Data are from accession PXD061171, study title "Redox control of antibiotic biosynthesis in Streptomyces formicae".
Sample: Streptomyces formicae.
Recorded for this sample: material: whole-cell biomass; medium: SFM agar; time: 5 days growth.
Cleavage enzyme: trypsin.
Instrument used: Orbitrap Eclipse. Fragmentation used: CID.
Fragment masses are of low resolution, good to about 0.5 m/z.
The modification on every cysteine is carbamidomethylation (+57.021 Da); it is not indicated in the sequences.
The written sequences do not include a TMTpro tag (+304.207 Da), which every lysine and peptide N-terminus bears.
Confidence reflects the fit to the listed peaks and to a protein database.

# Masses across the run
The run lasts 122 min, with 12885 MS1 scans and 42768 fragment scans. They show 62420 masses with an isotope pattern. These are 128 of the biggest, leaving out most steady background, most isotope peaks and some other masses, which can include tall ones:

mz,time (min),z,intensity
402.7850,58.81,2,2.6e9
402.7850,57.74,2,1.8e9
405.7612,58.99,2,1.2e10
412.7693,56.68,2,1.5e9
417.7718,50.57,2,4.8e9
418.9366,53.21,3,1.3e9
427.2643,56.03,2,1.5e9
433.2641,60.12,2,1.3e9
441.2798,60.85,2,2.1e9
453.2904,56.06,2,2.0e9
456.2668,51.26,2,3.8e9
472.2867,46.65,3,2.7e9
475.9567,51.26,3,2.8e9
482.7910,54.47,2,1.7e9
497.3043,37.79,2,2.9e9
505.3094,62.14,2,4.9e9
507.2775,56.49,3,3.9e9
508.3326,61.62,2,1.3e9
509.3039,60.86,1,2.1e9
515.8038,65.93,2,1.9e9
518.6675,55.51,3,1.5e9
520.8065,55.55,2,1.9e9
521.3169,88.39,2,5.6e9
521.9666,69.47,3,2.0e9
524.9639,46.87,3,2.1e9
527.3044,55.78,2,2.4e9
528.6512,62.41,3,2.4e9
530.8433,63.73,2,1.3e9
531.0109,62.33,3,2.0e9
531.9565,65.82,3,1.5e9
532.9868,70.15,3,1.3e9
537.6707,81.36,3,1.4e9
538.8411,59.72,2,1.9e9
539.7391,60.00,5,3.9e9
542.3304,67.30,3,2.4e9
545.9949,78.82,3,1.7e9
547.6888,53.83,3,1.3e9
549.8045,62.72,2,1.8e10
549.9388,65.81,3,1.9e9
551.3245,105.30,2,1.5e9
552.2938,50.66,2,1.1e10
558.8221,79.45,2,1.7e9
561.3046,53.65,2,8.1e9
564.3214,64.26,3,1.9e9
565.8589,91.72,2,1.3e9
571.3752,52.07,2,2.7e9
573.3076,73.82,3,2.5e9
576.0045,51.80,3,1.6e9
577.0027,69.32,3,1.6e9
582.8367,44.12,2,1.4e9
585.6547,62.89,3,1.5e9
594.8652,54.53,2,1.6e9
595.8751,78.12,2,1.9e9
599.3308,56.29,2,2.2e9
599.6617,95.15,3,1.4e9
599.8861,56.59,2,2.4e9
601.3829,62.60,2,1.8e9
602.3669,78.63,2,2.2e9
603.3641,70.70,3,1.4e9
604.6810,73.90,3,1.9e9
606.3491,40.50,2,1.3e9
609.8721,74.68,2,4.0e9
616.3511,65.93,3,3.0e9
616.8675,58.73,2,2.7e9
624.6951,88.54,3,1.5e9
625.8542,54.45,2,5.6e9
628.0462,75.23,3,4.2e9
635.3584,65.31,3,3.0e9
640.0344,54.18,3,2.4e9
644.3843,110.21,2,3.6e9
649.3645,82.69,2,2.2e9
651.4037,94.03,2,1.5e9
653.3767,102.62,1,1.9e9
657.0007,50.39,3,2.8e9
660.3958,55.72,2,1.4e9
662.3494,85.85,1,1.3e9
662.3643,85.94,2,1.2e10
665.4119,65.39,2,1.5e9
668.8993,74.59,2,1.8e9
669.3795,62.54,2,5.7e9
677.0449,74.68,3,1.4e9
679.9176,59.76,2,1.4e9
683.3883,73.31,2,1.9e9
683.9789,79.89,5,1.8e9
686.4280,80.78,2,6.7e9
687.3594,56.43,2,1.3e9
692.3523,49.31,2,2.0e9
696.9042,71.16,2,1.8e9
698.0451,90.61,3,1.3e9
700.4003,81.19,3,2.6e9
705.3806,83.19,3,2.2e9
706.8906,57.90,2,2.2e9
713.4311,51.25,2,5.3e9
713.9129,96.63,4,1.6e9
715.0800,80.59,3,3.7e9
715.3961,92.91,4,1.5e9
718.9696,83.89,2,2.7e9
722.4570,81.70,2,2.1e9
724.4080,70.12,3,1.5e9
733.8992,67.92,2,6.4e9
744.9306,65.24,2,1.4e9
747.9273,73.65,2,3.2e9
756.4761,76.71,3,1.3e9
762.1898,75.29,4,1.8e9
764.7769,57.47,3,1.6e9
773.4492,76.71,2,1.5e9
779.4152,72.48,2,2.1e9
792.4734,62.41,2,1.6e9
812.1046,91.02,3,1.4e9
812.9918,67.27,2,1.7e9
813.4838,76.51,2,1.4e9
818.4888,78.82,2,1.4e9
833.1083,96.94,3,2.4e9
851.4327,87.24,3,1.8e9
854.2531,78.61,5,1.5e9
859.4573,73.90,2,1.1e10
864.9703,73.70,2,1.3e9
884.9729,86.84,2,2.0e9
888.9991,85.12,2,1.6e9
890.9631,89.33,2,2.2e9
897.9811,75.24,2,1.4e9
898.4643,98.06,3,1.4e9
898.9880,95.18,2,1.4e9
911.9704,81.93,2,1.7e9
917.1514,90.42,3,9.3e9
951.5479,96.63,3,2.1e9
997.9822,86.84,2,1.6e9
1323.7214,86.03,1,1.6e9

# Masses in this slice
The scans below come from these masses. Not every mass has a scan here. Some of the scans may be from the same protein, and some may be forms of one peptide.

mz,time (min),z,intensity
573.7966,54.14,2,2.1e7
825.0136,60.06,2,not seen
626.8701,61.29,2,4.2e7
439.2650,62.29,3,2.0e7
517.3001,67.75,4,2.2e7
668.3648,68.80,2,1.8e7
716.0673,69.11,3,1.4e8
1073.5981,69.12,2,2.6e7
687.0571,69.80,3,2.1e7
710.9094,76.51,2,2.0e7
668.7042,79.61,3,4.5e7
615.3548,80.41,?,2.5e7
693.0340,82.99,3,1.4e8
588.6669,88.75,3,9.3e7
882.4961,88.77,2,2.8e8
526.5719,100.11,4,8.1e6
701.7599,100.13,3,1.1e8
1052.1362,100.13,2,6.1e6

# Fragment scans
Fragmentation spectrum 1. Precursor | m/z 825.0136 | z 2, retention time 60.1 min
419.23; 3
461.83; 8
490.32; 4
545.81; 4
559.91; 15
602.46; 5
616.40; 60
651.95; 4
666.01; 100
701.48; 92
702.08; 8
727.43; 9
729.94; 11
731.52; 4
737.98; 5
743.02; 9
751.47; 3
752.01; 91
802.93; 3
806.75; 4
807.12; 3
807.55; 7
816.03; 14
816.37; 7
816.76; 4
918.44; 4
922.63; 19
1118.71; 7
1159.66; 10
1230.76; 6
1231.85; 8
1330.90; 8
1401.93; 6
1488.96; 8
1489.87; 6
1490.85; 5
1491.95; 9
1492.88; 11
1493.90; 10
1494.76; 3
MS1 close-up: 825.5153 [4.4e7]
Proposed peptides: {"NAKPVIVATQ": "99%"}
Protein: Pyruvate kinase (KY5_5549c, A0A291QGB3)
Peak identities:
419.23: b1
490.32: b2
559.91: b5++
666.01: b7++
701.48: b8++
727.43: y7
743.02: b9-H2O++
752.01: b9++
816.03: precursor-H2O++
922.63: b3
1118.71: b5
1159.66: y8
1230.76: y9
1231.85: b6
1330.90: b7
1401.93: b8

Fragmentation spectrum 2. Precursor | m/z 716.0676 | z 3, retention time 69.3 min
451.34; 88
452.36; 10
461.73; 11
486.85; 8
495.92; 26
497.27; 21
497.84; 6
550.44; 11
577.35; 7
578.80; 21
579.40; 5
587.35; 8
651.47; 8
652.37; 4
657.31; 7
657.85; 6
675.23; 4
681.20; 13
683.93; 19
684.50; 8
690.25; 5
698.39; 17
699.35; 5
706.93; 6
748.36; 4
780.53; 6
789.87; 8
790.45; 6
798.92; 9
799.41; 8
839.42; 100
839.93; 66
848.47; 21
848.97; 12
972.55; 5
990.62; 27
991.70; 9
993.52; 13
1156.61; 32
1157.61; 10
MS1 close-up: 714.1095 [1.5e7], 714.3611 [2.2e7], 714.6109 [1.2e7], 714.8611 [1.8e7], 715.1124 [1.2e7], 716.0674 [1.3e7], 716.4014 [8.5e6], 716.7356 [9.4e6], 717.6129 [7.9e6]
Proposed peptides: {"SAESSVGAYPIETVK": "90%"}
Protein: Pyruvate kinase (KY5_5549c, A0A291QGB3)
Peak identities:
451.34: y1
452.36: y1 isotope
461.73: b7++
495.92: y6++
497.27: b8++
550.44: y2
577.35: y7++
578.80: b9++
651.47: y3
652.37: y3 isotope
683.93: b11++
780.53: y4
789.87: b13-H2O++
798.92: b13++
839.42: b14-H2O++
848.47: b14++
972.55: y6-H2O
990.62: y6
991.70: y6 isotope
993.52: b8
1156.61: b9
1157.61: b9 isotope

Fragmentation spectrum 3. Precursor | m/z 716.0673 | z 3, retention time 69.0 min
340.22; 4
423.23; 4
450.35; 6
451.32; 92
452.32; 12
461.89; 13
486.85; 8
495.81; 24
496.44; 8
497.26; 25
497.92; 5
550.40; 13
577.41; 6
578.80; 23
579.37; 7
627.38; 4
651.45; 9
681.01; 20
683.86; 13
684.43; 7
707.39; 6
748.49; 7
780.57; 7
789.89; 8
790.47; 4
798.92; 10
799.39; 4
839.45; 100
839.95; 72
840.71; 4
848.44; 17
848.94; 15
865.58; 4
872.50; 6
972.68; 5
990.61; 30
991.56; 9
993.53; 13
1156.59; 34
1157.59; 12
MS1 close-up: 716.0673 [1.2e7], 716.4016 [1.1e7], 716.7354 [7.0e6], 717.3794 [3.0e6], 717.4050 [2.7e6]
The same precursor as scan 2 and at about the same time. The peaks in common include that scan's b14++, y1, y2, y3, y4, y6, y6++ and y7++.
Proposed peptides: {"SAESSVGAYPIETVK": "99%"}
Protein: Pyruvate kinase (KY5_5549c, A0A291QGB3)
Peak identities:
340.22: b4++
451.32: y1
452.32: y1 isotope
461.89: b7++
495.81: y6++
497.26: b8++
550.40: y2
577.41: y7++
578.80: b9++
627.38: b10++
651.45: y3
683.86: b11++
780.57: y4
789.89: b13-H2O++
798.92: b13++
839.45: b14-H2O++
848.44: b14++
865.58: b6
972.68: y6-H2O
990.61: y6
991.56: y6 isotope
993.53: b8
1156.59: b9
1157.59: b9 isotope

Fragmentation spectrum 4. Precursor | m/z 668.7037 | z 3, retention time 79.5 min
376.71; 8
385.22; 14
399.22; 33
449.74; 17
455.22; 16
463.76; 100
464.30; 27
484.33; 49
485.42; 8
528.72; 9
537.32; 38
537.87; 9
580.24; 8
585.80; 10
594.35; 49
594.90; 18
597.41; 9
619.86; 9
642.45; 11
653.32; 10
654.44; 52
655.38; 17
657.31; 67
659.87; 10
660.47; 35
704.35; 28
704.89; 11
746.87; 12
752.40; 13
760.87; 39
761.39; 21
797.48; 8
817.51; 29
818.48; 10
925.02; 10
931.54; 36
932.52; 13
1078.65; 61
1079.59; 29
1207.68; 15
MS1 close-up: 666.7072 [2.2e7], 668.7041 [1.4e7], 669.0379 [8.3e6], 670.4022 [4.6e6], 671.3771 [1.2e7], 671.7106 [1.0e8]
Proposed peptides: {"ALGNHEFNYGIPVLR": "99%"}
Protein: 2',3'-cyclic-nucleotide 2'-phosphodiesterase (KY5_1974, A0A291Q5V7)
Peak identities:
399.22: b5++
463.76: b6++
484.33: y4
485.42: y4 isotope
537.32: b7++
585.80: b8-NH3++ or b8-H2O++
594.35: b8++
597.41: y5
642.45: b4-H2O
654.44: y6
655.38: y6 isotope
660.47: b4
704.35: b10++
760.87: b11++
797.48: b5
817.51: y7
818.48: y7 isotope
931.54: y8
932.52: y8 isotope
1078.65: y9
1079.59: y9 isotope
1207.68: y10

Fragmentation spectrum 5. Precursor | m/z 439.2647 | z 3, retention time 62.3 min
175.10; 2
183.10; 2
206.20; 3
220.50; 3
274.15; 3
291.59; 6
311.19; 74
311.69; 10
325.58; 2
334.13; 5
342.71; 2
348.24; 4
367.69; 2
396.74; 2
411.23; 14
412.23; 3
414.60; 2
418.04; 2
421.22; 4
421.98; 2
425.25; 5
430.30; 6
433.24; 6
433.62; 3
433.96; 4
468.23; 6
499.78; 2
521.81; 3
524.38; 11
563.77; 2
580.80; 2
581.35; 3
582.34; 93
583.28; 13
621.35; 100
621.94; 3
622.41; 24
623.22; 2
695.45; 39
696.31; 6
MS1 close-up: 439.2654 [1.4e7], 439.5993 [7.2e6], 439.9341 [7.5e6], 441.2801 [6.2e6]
Proposed peptides: {"YNIPIHVR": "99%"}
Protein: Aspartokinase (J4032_01685, A0ABY3WKL6)
Peak identities:
175.10: y1
206.20: y3++
274.15: y2
311.19: y5++
367.69: y6++
396.74: b4++
411.23: y3
412.23: y3 isotope
468.23: b1
521.81: b6++
524.38: y4
582.34: b2
583.28: b2 isotope
621.35: y5
695.45: b3
696.31: b3 isotope

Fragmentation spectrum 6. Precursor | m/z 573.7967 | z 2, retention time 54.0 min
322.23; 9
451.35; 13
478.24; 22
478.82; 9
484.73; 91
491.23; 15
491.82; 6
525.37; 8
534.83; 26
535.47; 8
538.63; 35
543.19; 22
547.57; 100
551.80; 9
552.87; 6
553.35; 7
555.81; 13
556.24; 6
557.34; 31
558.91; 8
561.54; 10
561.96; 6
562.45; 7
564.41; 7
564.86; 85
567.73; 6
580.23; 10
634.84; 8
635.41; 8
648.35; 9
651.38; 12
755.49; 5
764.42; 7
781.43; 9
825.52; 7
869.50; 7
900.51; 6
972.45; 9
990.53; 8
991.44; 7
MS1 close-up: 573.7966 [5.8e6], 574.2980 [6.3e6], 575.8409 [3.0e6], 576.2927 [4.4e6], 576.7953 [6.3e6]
Proposed peptides: unidentified

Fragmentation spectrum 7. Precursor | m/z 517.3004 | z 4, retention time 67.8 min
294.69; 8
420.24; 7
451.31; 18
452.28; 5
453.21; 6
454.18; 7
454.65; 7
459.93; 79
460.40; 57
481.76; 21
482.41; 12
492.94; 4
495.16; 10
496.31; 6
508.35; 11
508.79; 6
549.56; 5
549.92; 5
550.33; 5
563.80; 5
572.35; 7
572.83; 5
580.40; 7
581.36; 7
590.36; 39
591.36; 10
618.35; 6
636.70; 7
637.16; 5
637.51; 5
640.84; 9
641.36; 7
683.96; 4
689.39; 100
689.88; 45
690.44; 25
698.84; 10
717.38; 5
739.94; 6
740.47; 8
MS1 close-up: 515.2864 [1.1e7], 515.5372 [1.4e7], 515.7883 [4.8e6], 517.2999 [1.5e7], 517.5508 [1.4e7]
Proposed peptides: {"DGLVPHQWQLHK": "90%"}
Protein: L-lysine N6-monooxygenase MbtG (KY5_1976c, A0A291Q6C8)
Peak identities:
420.24: b1
451.31: y1
452.28: y1 isotope
459.93: y8+++
508.35: y5++
590.36: b3
591.36: b3 isotope
640.84: y7++
689.88: y8++
739.94: b10++

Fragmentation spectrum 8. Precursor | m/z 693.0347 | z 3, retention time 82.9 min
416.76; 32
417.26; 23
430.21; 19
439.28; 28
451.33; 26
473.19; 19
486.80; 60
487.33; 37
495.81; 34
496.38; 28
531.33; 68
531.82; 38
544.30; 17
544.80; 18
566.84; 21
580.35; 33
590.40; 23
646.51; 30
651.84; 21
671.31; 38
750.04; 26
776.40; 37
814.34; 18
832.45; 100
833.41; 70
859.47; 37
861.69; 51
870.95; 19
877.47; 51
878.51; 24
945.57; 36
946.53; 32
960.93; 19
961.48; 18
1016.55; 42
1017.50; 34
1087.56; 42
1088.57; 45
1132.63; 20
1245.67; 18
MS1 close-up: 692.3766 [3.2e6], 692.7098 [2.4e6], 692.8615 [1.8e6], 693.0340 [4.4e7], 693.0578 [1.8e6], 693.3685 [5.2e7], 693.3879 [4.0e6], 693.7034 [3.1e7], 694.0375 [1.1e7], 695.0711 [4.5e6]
Proposed peptides: {"GIDADTIAAIHDELYR": "99%"}
Protein: L-lysine N6-monooxygenase MbtG (KY5_1976c, A0A291Q6C8)
Peak identities:
416.76: y6++
439.28: b6++
451.33: y3
473.19: y12+++ or y7++
531.33: b8++
544.30: y9++
566.84: b9++
580.35: y4
590.40: b3
651.84: y11++
776.40: b5
814.34: b13++ or y6-H2O
832.45: y6
859.47: b6-H2O
861.69: b14-H2O++
870.95: b14++
877.47: b6
878.51: b6 isotope
945.57: y7
1016.55: y8
1017.50: y8 isotope
1087.56: y9
1132.63: b9
1245.67: b10

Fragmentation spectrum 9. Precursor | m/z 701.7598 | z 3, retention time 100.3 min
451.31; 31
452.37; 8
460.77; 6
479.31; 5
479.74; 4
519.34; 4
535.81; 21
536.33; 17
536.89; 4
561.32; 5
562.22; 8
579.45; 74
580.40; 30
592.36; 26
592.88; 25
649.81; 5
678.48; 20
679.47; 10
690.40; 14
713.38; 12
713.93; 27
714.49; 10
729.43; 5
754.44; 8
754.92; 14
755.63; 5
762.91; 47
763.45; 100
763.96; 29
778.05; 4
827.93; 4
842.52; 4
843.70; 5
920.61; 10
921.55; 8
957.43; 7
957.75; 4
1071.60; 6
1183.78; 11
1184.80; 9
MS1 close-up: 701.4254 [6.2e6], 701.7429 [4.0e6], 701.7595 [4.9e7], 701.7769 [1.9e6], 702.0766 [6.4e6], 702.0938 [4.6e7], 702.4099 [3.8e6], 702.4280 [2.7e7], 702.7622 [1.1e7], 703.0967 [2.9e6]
Proposed peptides: {"DVPIIDLINQVQK": "99%"}
Protein: 2',3'-cyclic-nucleotide 2'-phosphodiesterase (KY5_1974, A0A291Q5V7)
Peak identities:
451.31: y1
452.37: y1 isotope
460.77: y5++
479.31: b6++
519.34: b2
535.81: b7++
561.32: y2-H2O
579.45: y2
580.40: y2 isotope
592.36: b8++
678.48: y3
679.47: y3 isotope
713.38: b10++
729.43: b4
754.44: b11-H2O++ or b11-NH3++
763.45: b11++
920.61: y5
1183.78: b8
1184.80: b8 isotope

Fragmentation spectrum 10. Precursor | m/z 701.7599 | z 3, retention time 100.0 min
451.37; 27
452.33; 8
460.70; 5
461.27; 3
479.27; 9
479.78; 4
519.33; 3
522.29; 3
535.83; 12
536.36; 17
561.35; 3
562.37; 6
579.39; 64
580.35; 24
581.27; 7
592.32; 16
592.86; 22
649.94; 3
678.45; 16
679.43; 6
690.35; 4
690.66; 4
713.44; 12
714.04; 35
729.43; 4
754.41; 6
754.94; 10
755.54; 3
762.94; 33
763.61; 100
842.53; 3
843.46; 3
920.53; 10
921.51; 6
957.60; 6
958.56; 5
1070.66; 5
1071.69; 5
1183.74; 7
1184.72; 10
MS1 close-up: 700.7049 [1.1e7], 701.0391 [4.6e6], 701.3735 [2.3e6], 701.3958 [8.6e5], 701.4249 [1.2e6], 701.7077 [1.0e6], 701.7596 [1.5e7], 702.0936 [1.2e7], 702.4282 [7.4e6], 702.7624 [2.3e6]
The same precursor as scan 9 and at about the same time. Recurring here: that scan's b7++, b8, b8++, b10++, y1, y2, y3 and y5.
Proposed peptides: {"DVPIIDLINQVQK": "99%"}
Protein: 2',3'-cyclic-nucleotide 2'-phosphodiesterase (KY5_1974, A0A291Q5V7)
Peak identities:
451.37: y1
452.33: y1 isotope
479.27: b6++
519.33: b2
535.83: b7++
561.35: y2-H2O
562.37: y2-NH3
579.39: y2
580.35: y2 isotope
592.86: b8++
678.45: y3
679.43: y3 isotope
713.44: b10++
729.43: b4
762.94: b11++
920.53: y5
921.51: y5 isotope
957.60: b6
958.56: b6 isotope
1070.66: b7
1183.74: b8

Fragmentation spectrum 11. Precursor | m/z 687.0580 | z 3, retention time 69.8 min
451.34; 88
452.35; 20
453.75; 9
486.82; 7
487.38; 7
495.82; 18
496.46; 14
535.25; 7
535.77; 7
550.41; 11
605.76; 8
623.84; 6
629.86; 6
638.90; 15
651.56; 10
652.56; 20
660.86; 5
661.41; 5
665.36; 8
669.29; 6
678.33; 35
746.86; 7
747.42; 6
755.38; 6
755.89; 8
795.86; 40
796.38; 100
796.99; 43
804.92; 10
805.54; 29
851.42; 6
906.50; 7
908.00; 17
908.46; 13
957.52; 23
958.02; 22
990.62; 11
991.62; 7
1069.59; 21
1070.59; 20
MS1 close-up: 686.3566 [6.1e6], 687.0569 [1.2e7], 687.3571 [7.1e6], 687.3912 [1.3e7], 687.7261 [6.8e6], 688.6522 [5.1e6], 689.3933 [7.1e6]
Compared with scan 3, the neutral mass is about 87.03 Da lighter. The peaks in common include scan 3's y1, y2, y3, y6 and y6++. Moved by the same mass, divided by the ion's charge: that scan's b8 to 906.50 (b7 here), b8++ to 453.75 (b7++ here), b9 to 1069.59 (b8 here), b9++ to 535.25 (b8++ here), b13++ to 755.89 (b12++ here).
Proposed peptides: {"AESSVGAYPIETVK": "85%"}
Protein: Pyruvate kinase (KY5_5549c, A0A291QGB3)
Peak identities:
451.34: y1
452.35: y1 isotope
453.75: b7++
487.38: b2-H2O
495.82: y6++
535.25: b8++
550.41: y2
651.56: y3
661.41: b4-H2O
755.89: b12++
795.86: b13-H2O++
804.92: b13++
906.50: b7
990.62: y6
991.62: y6 isotope
1069.59: b8

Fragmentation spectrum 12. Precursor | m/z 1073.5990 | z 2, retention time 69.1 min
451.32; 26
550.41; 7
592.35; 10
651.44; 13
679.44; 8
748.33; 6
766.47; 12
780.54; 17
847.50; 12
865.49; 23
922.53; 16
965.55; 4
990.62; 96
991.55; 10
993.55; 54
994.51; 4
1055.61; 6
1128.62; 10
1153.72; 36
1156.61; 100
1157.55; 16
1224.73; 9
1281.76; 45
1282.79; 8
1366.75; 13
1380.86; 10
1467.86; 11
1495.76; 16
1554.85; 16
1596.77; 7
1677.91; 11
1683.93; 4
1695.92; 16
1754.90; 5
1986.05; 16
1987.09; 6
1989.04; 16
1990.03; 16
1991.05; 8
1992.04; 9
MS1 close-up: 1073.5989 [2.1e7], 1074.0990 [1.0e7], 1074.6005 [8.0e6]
Same neutral mass as scan 2, in a different charge state and at about the same time. The peaks in common include scan 2's b8, b9, y1, y2, y3, y4 and y6.
Proposed peptides: {"SAESSVGAYPIETVK": "99%"}
Protein: Pyruvate kinase (KY5_5549c, A0A291QGB3)
Peak identities:
451.32: y1
550.41: y2
592.35: b3
651.44: y3
679.44: b4
748.33: b5-H2O
766.47: b5
780.54: y4
847.50: b6-H2O
865.49: b6
922.53: b7
965.55: a8
990.62: y6
991.55: y6 isotope
993.55: b8
994.51: b8 isotope
1128.62: a9
1153.72: y7
1156.61: b9
1157.55: b9 isotope
1224.73: y8
1281.76: y9
1282.79: y9 isotope
1366.75: b11
1380.86: y10
1467.86: y11
1495.76: b12
1554.85: y12
1596.77: b13
1677.91: b14-H2O
1683.93: y13
1695.92: b14
1754.90: y14

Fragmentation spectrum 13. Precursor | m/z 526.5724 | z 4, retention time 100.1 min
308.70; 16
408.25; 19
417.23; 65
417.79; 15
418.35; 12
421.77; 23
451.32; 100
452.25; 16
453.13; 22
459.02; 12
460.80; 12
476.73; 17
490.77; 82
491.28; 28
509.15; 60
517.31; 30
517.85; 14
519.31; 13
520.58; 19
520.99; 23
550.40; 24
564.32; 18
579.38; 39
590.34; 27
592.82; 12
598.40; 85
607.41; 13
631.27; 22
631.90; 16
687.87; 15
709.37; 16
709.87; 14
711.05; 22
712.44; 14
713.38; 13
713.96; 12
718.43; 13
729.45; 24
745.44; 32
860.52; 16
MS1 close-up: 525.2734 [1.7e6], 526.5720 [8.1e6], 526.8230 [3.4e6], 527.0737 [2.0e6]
The same neutral mass as scan 10, at another charge and at about the same time. Shared peaks include scan 10's b2, b4, y1 and y2.
Proposed peptides: {"DVPIIDLINQVQK": "99%"}
Protein: 2',3'-cyclic-nucleotide 2'-phosphodiesterase (KY5_1974, A0A291Q5V7)
Peak identities:
451.32: y1
452.25: y1 isotope
460.80: y5++
491.28: a2
517.31: y6++
519.31: b2
579.38: y2
598.40: b3-H2O
631.27: y8++
687.87: y9++
729.45: b4

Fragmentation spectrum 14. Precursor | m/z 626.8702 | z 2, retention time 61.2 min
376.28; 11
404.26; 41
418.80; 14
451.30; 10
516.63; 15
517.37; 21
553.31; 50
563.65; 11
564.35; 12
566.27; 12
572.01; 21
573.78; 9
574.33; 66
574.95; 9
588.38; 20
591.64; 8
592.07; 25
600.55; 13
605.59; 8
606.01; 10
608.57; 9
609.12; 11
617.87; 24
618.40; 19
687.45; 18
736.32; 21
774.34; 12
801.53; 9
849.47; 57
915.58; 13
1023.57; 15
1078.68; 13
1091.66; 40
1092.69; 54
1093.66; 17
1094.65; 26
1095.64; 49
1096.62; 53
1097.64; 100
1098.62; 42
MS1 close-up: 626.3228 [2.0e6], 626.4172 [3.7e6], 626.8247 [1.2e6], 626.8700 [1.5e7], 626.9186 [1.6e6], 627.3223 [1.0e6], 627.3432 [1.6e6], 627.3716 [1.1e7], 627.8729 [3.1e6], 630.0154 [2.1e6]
Proposed peptides: {"VLAVNNYR": "99%"}
Protein: 2',3'-cyclic-nucleotide 2'-phosphodiesterase (KY5_1974, A0A291Q5V7)
Peak identities:
376.28: a1
404.26: b1
517.37: b2
566.27: y4
588.38: b3
617.87: precursor-H2O++
687.45: b4
736.32: y6
801.53: b5
849.47: y7
915.58: b6
1078.68: b7

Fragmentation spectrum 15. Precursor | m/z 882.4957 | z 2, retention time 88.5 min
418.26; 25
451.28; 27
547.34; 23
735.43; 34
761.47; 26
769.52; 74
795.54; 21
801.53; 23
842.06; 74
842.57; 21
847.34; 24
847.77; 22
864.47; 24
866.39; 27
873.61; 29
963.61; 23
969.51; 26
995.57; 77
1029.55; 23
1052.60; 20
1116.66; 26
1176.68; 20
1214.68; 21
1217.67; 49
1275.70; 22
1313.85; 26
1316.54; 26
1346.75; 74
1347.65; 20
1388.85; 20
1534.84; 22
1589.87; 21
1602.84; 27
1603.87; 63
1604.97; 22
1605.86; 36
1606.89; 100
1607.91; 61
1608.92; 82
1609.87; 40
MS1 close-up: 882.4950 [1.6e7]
Proposed peptides: {"LETFAEGPVELVR": "99%"}
Protein: Pyruvate kinase (KY5_5549c, A0A291QGB3)
Peak identities:
418.26: b1
547.34: b2
769.52: y7
795.54: b4
866.39: b5
873.61: precursor-H2O++
969.51: y9
995.57: b6
1052.60: b7
1116.66: y10
1217.67: y11
1346.75: y12
1347.65: y12 isotope
1589.87: b12

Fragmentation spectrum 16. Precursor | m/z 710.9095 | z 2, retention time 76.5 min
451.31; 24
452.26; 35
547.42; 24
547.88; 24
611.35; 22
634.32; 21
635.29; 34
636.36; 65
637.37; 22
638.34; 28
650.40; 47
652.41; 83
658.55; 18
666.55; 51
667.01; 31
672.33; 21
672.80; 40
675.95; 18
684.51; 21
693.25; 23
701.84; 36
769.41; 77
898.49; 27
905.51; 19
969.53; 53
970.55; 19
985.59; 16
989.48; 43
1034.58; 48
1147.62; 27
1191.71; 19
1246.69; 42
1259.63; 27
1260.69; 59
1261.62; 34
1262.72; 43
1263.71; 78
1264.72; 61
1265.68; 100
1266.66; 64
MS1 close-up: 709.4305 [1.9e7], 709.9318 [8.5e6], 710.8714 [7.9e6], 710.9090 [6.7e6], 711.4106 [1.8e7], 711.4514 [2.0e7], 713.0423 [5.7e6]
Against scan 15, this peptide measures about 343.17 Da lighter. Recurring here: scan 15's y7 and y9. Shifted by that mass: that scan's b4 to 452.26 (b1 here), b6 to 652.41 (b3 here), b12 to 1246.69 (b9 here).
Proposed peptides: {"FAEGPVELVR": "99%"}
Protein: Pyruvate kinase (KY5_5549c, A0A291QGB3)
Peak identities:
452.26: b1
634.32: b3-H2O
652.41: b3
701.84: precursor-H2O++
769.41: y7
898.49: y8
905.51: b6
969.53: y9
970.55: y9 isotope
1034.58: b7
1147.62: b8
1246.69: b9

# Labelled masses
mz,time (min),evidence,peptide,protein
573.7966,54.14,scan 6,no label,-
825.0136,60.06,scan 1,NAKPVIVATQ,Pyruvate kinase (A0A291QGB3)
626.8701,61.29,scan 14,VLAVNNYR,"2',3'-cyclic-nucleotide 2'-phosphodiesterase (A0A291Q5V7)"
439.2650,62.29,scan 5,YNIPIHVR,Aspartokinase (A0ABY3WKL6)
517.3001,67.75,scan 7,DGLVPHQWQLHK,L-lysine N6-monooxygenase MbtG (A0A291Q6C8)
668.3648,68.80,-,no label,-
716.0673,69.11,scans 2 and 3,SAESSVGAYPIETVK,Pyruvate kinase (A0A291QGB3)
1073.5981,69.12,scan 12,SAESSVGAYPIETVK,Pyruvate kinase (A0A291QGB3)
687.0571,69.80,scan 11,AESSVGAYPIETVK,Pyruvate kinase (A0A291QGB3)
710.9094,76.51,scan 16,FAEGPVELVR,Pyruvate kinase (A0A291QGB3)
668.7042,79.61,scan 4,ALGNHEFNYGIPVLR,"2',3'-cyclic-nucleotide 2'-phosphodiesterase (A0A291Q5V7)"
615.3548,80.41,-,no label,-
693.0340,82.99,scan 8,GIDADTIAAIHDELYR,L-lysine N6-monooxygenase MbtG (A0A291Q6C8)
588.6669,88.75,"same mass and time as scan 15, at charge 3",LETFAEGPVELVR,Pyruvate kinase (A0A291QGB3)
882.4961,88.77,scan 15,LETFAEGPVELVR,Pyruvate kinase (A0A291QGB3)
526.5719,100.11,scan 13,DVPIIDLINQVQK,"2',3'-cyclic-nucleotide 2'-phosphodiesterase (A0A291Q5V7)"
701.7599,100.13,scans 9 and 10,DVPIIDLINQVQK,"2',3'-cyclic-nucleotide 2'-phosphodiesterase (A0A291Q5V7)"
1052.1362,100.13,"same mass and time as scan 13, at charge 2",DVPIIDLINQVQK,"2',3'-cyclic-nucleotide 2'-phosphodiesterase (A0A291Q5V7)"

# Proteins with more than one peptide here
- Scans 1, 2, 3, 11, 12, 15 and 16: 5 peptides of Pyruvate kinase (KY5_5549c, A0A291QGB3). These scans cover residues 74-86, 267-276 and 309-323 of its 476 residues.
- Scans 4, 9, 10, 13 and 14: 3 peptides of 2',3'-cyclic-nucleotide 2'-phosphodiesterase (KY5_1974, A0A291Q5V7). These scans cover residues 145-159, 391-403 and 536-543 of its 600 residues.
- Scans 7 and 8: 2 peptides of L-lysine N6-monooxygenase MbtG (KY5_1976c, A0A291Q6C8). These scans cover residues 280-307 of its 479 residues.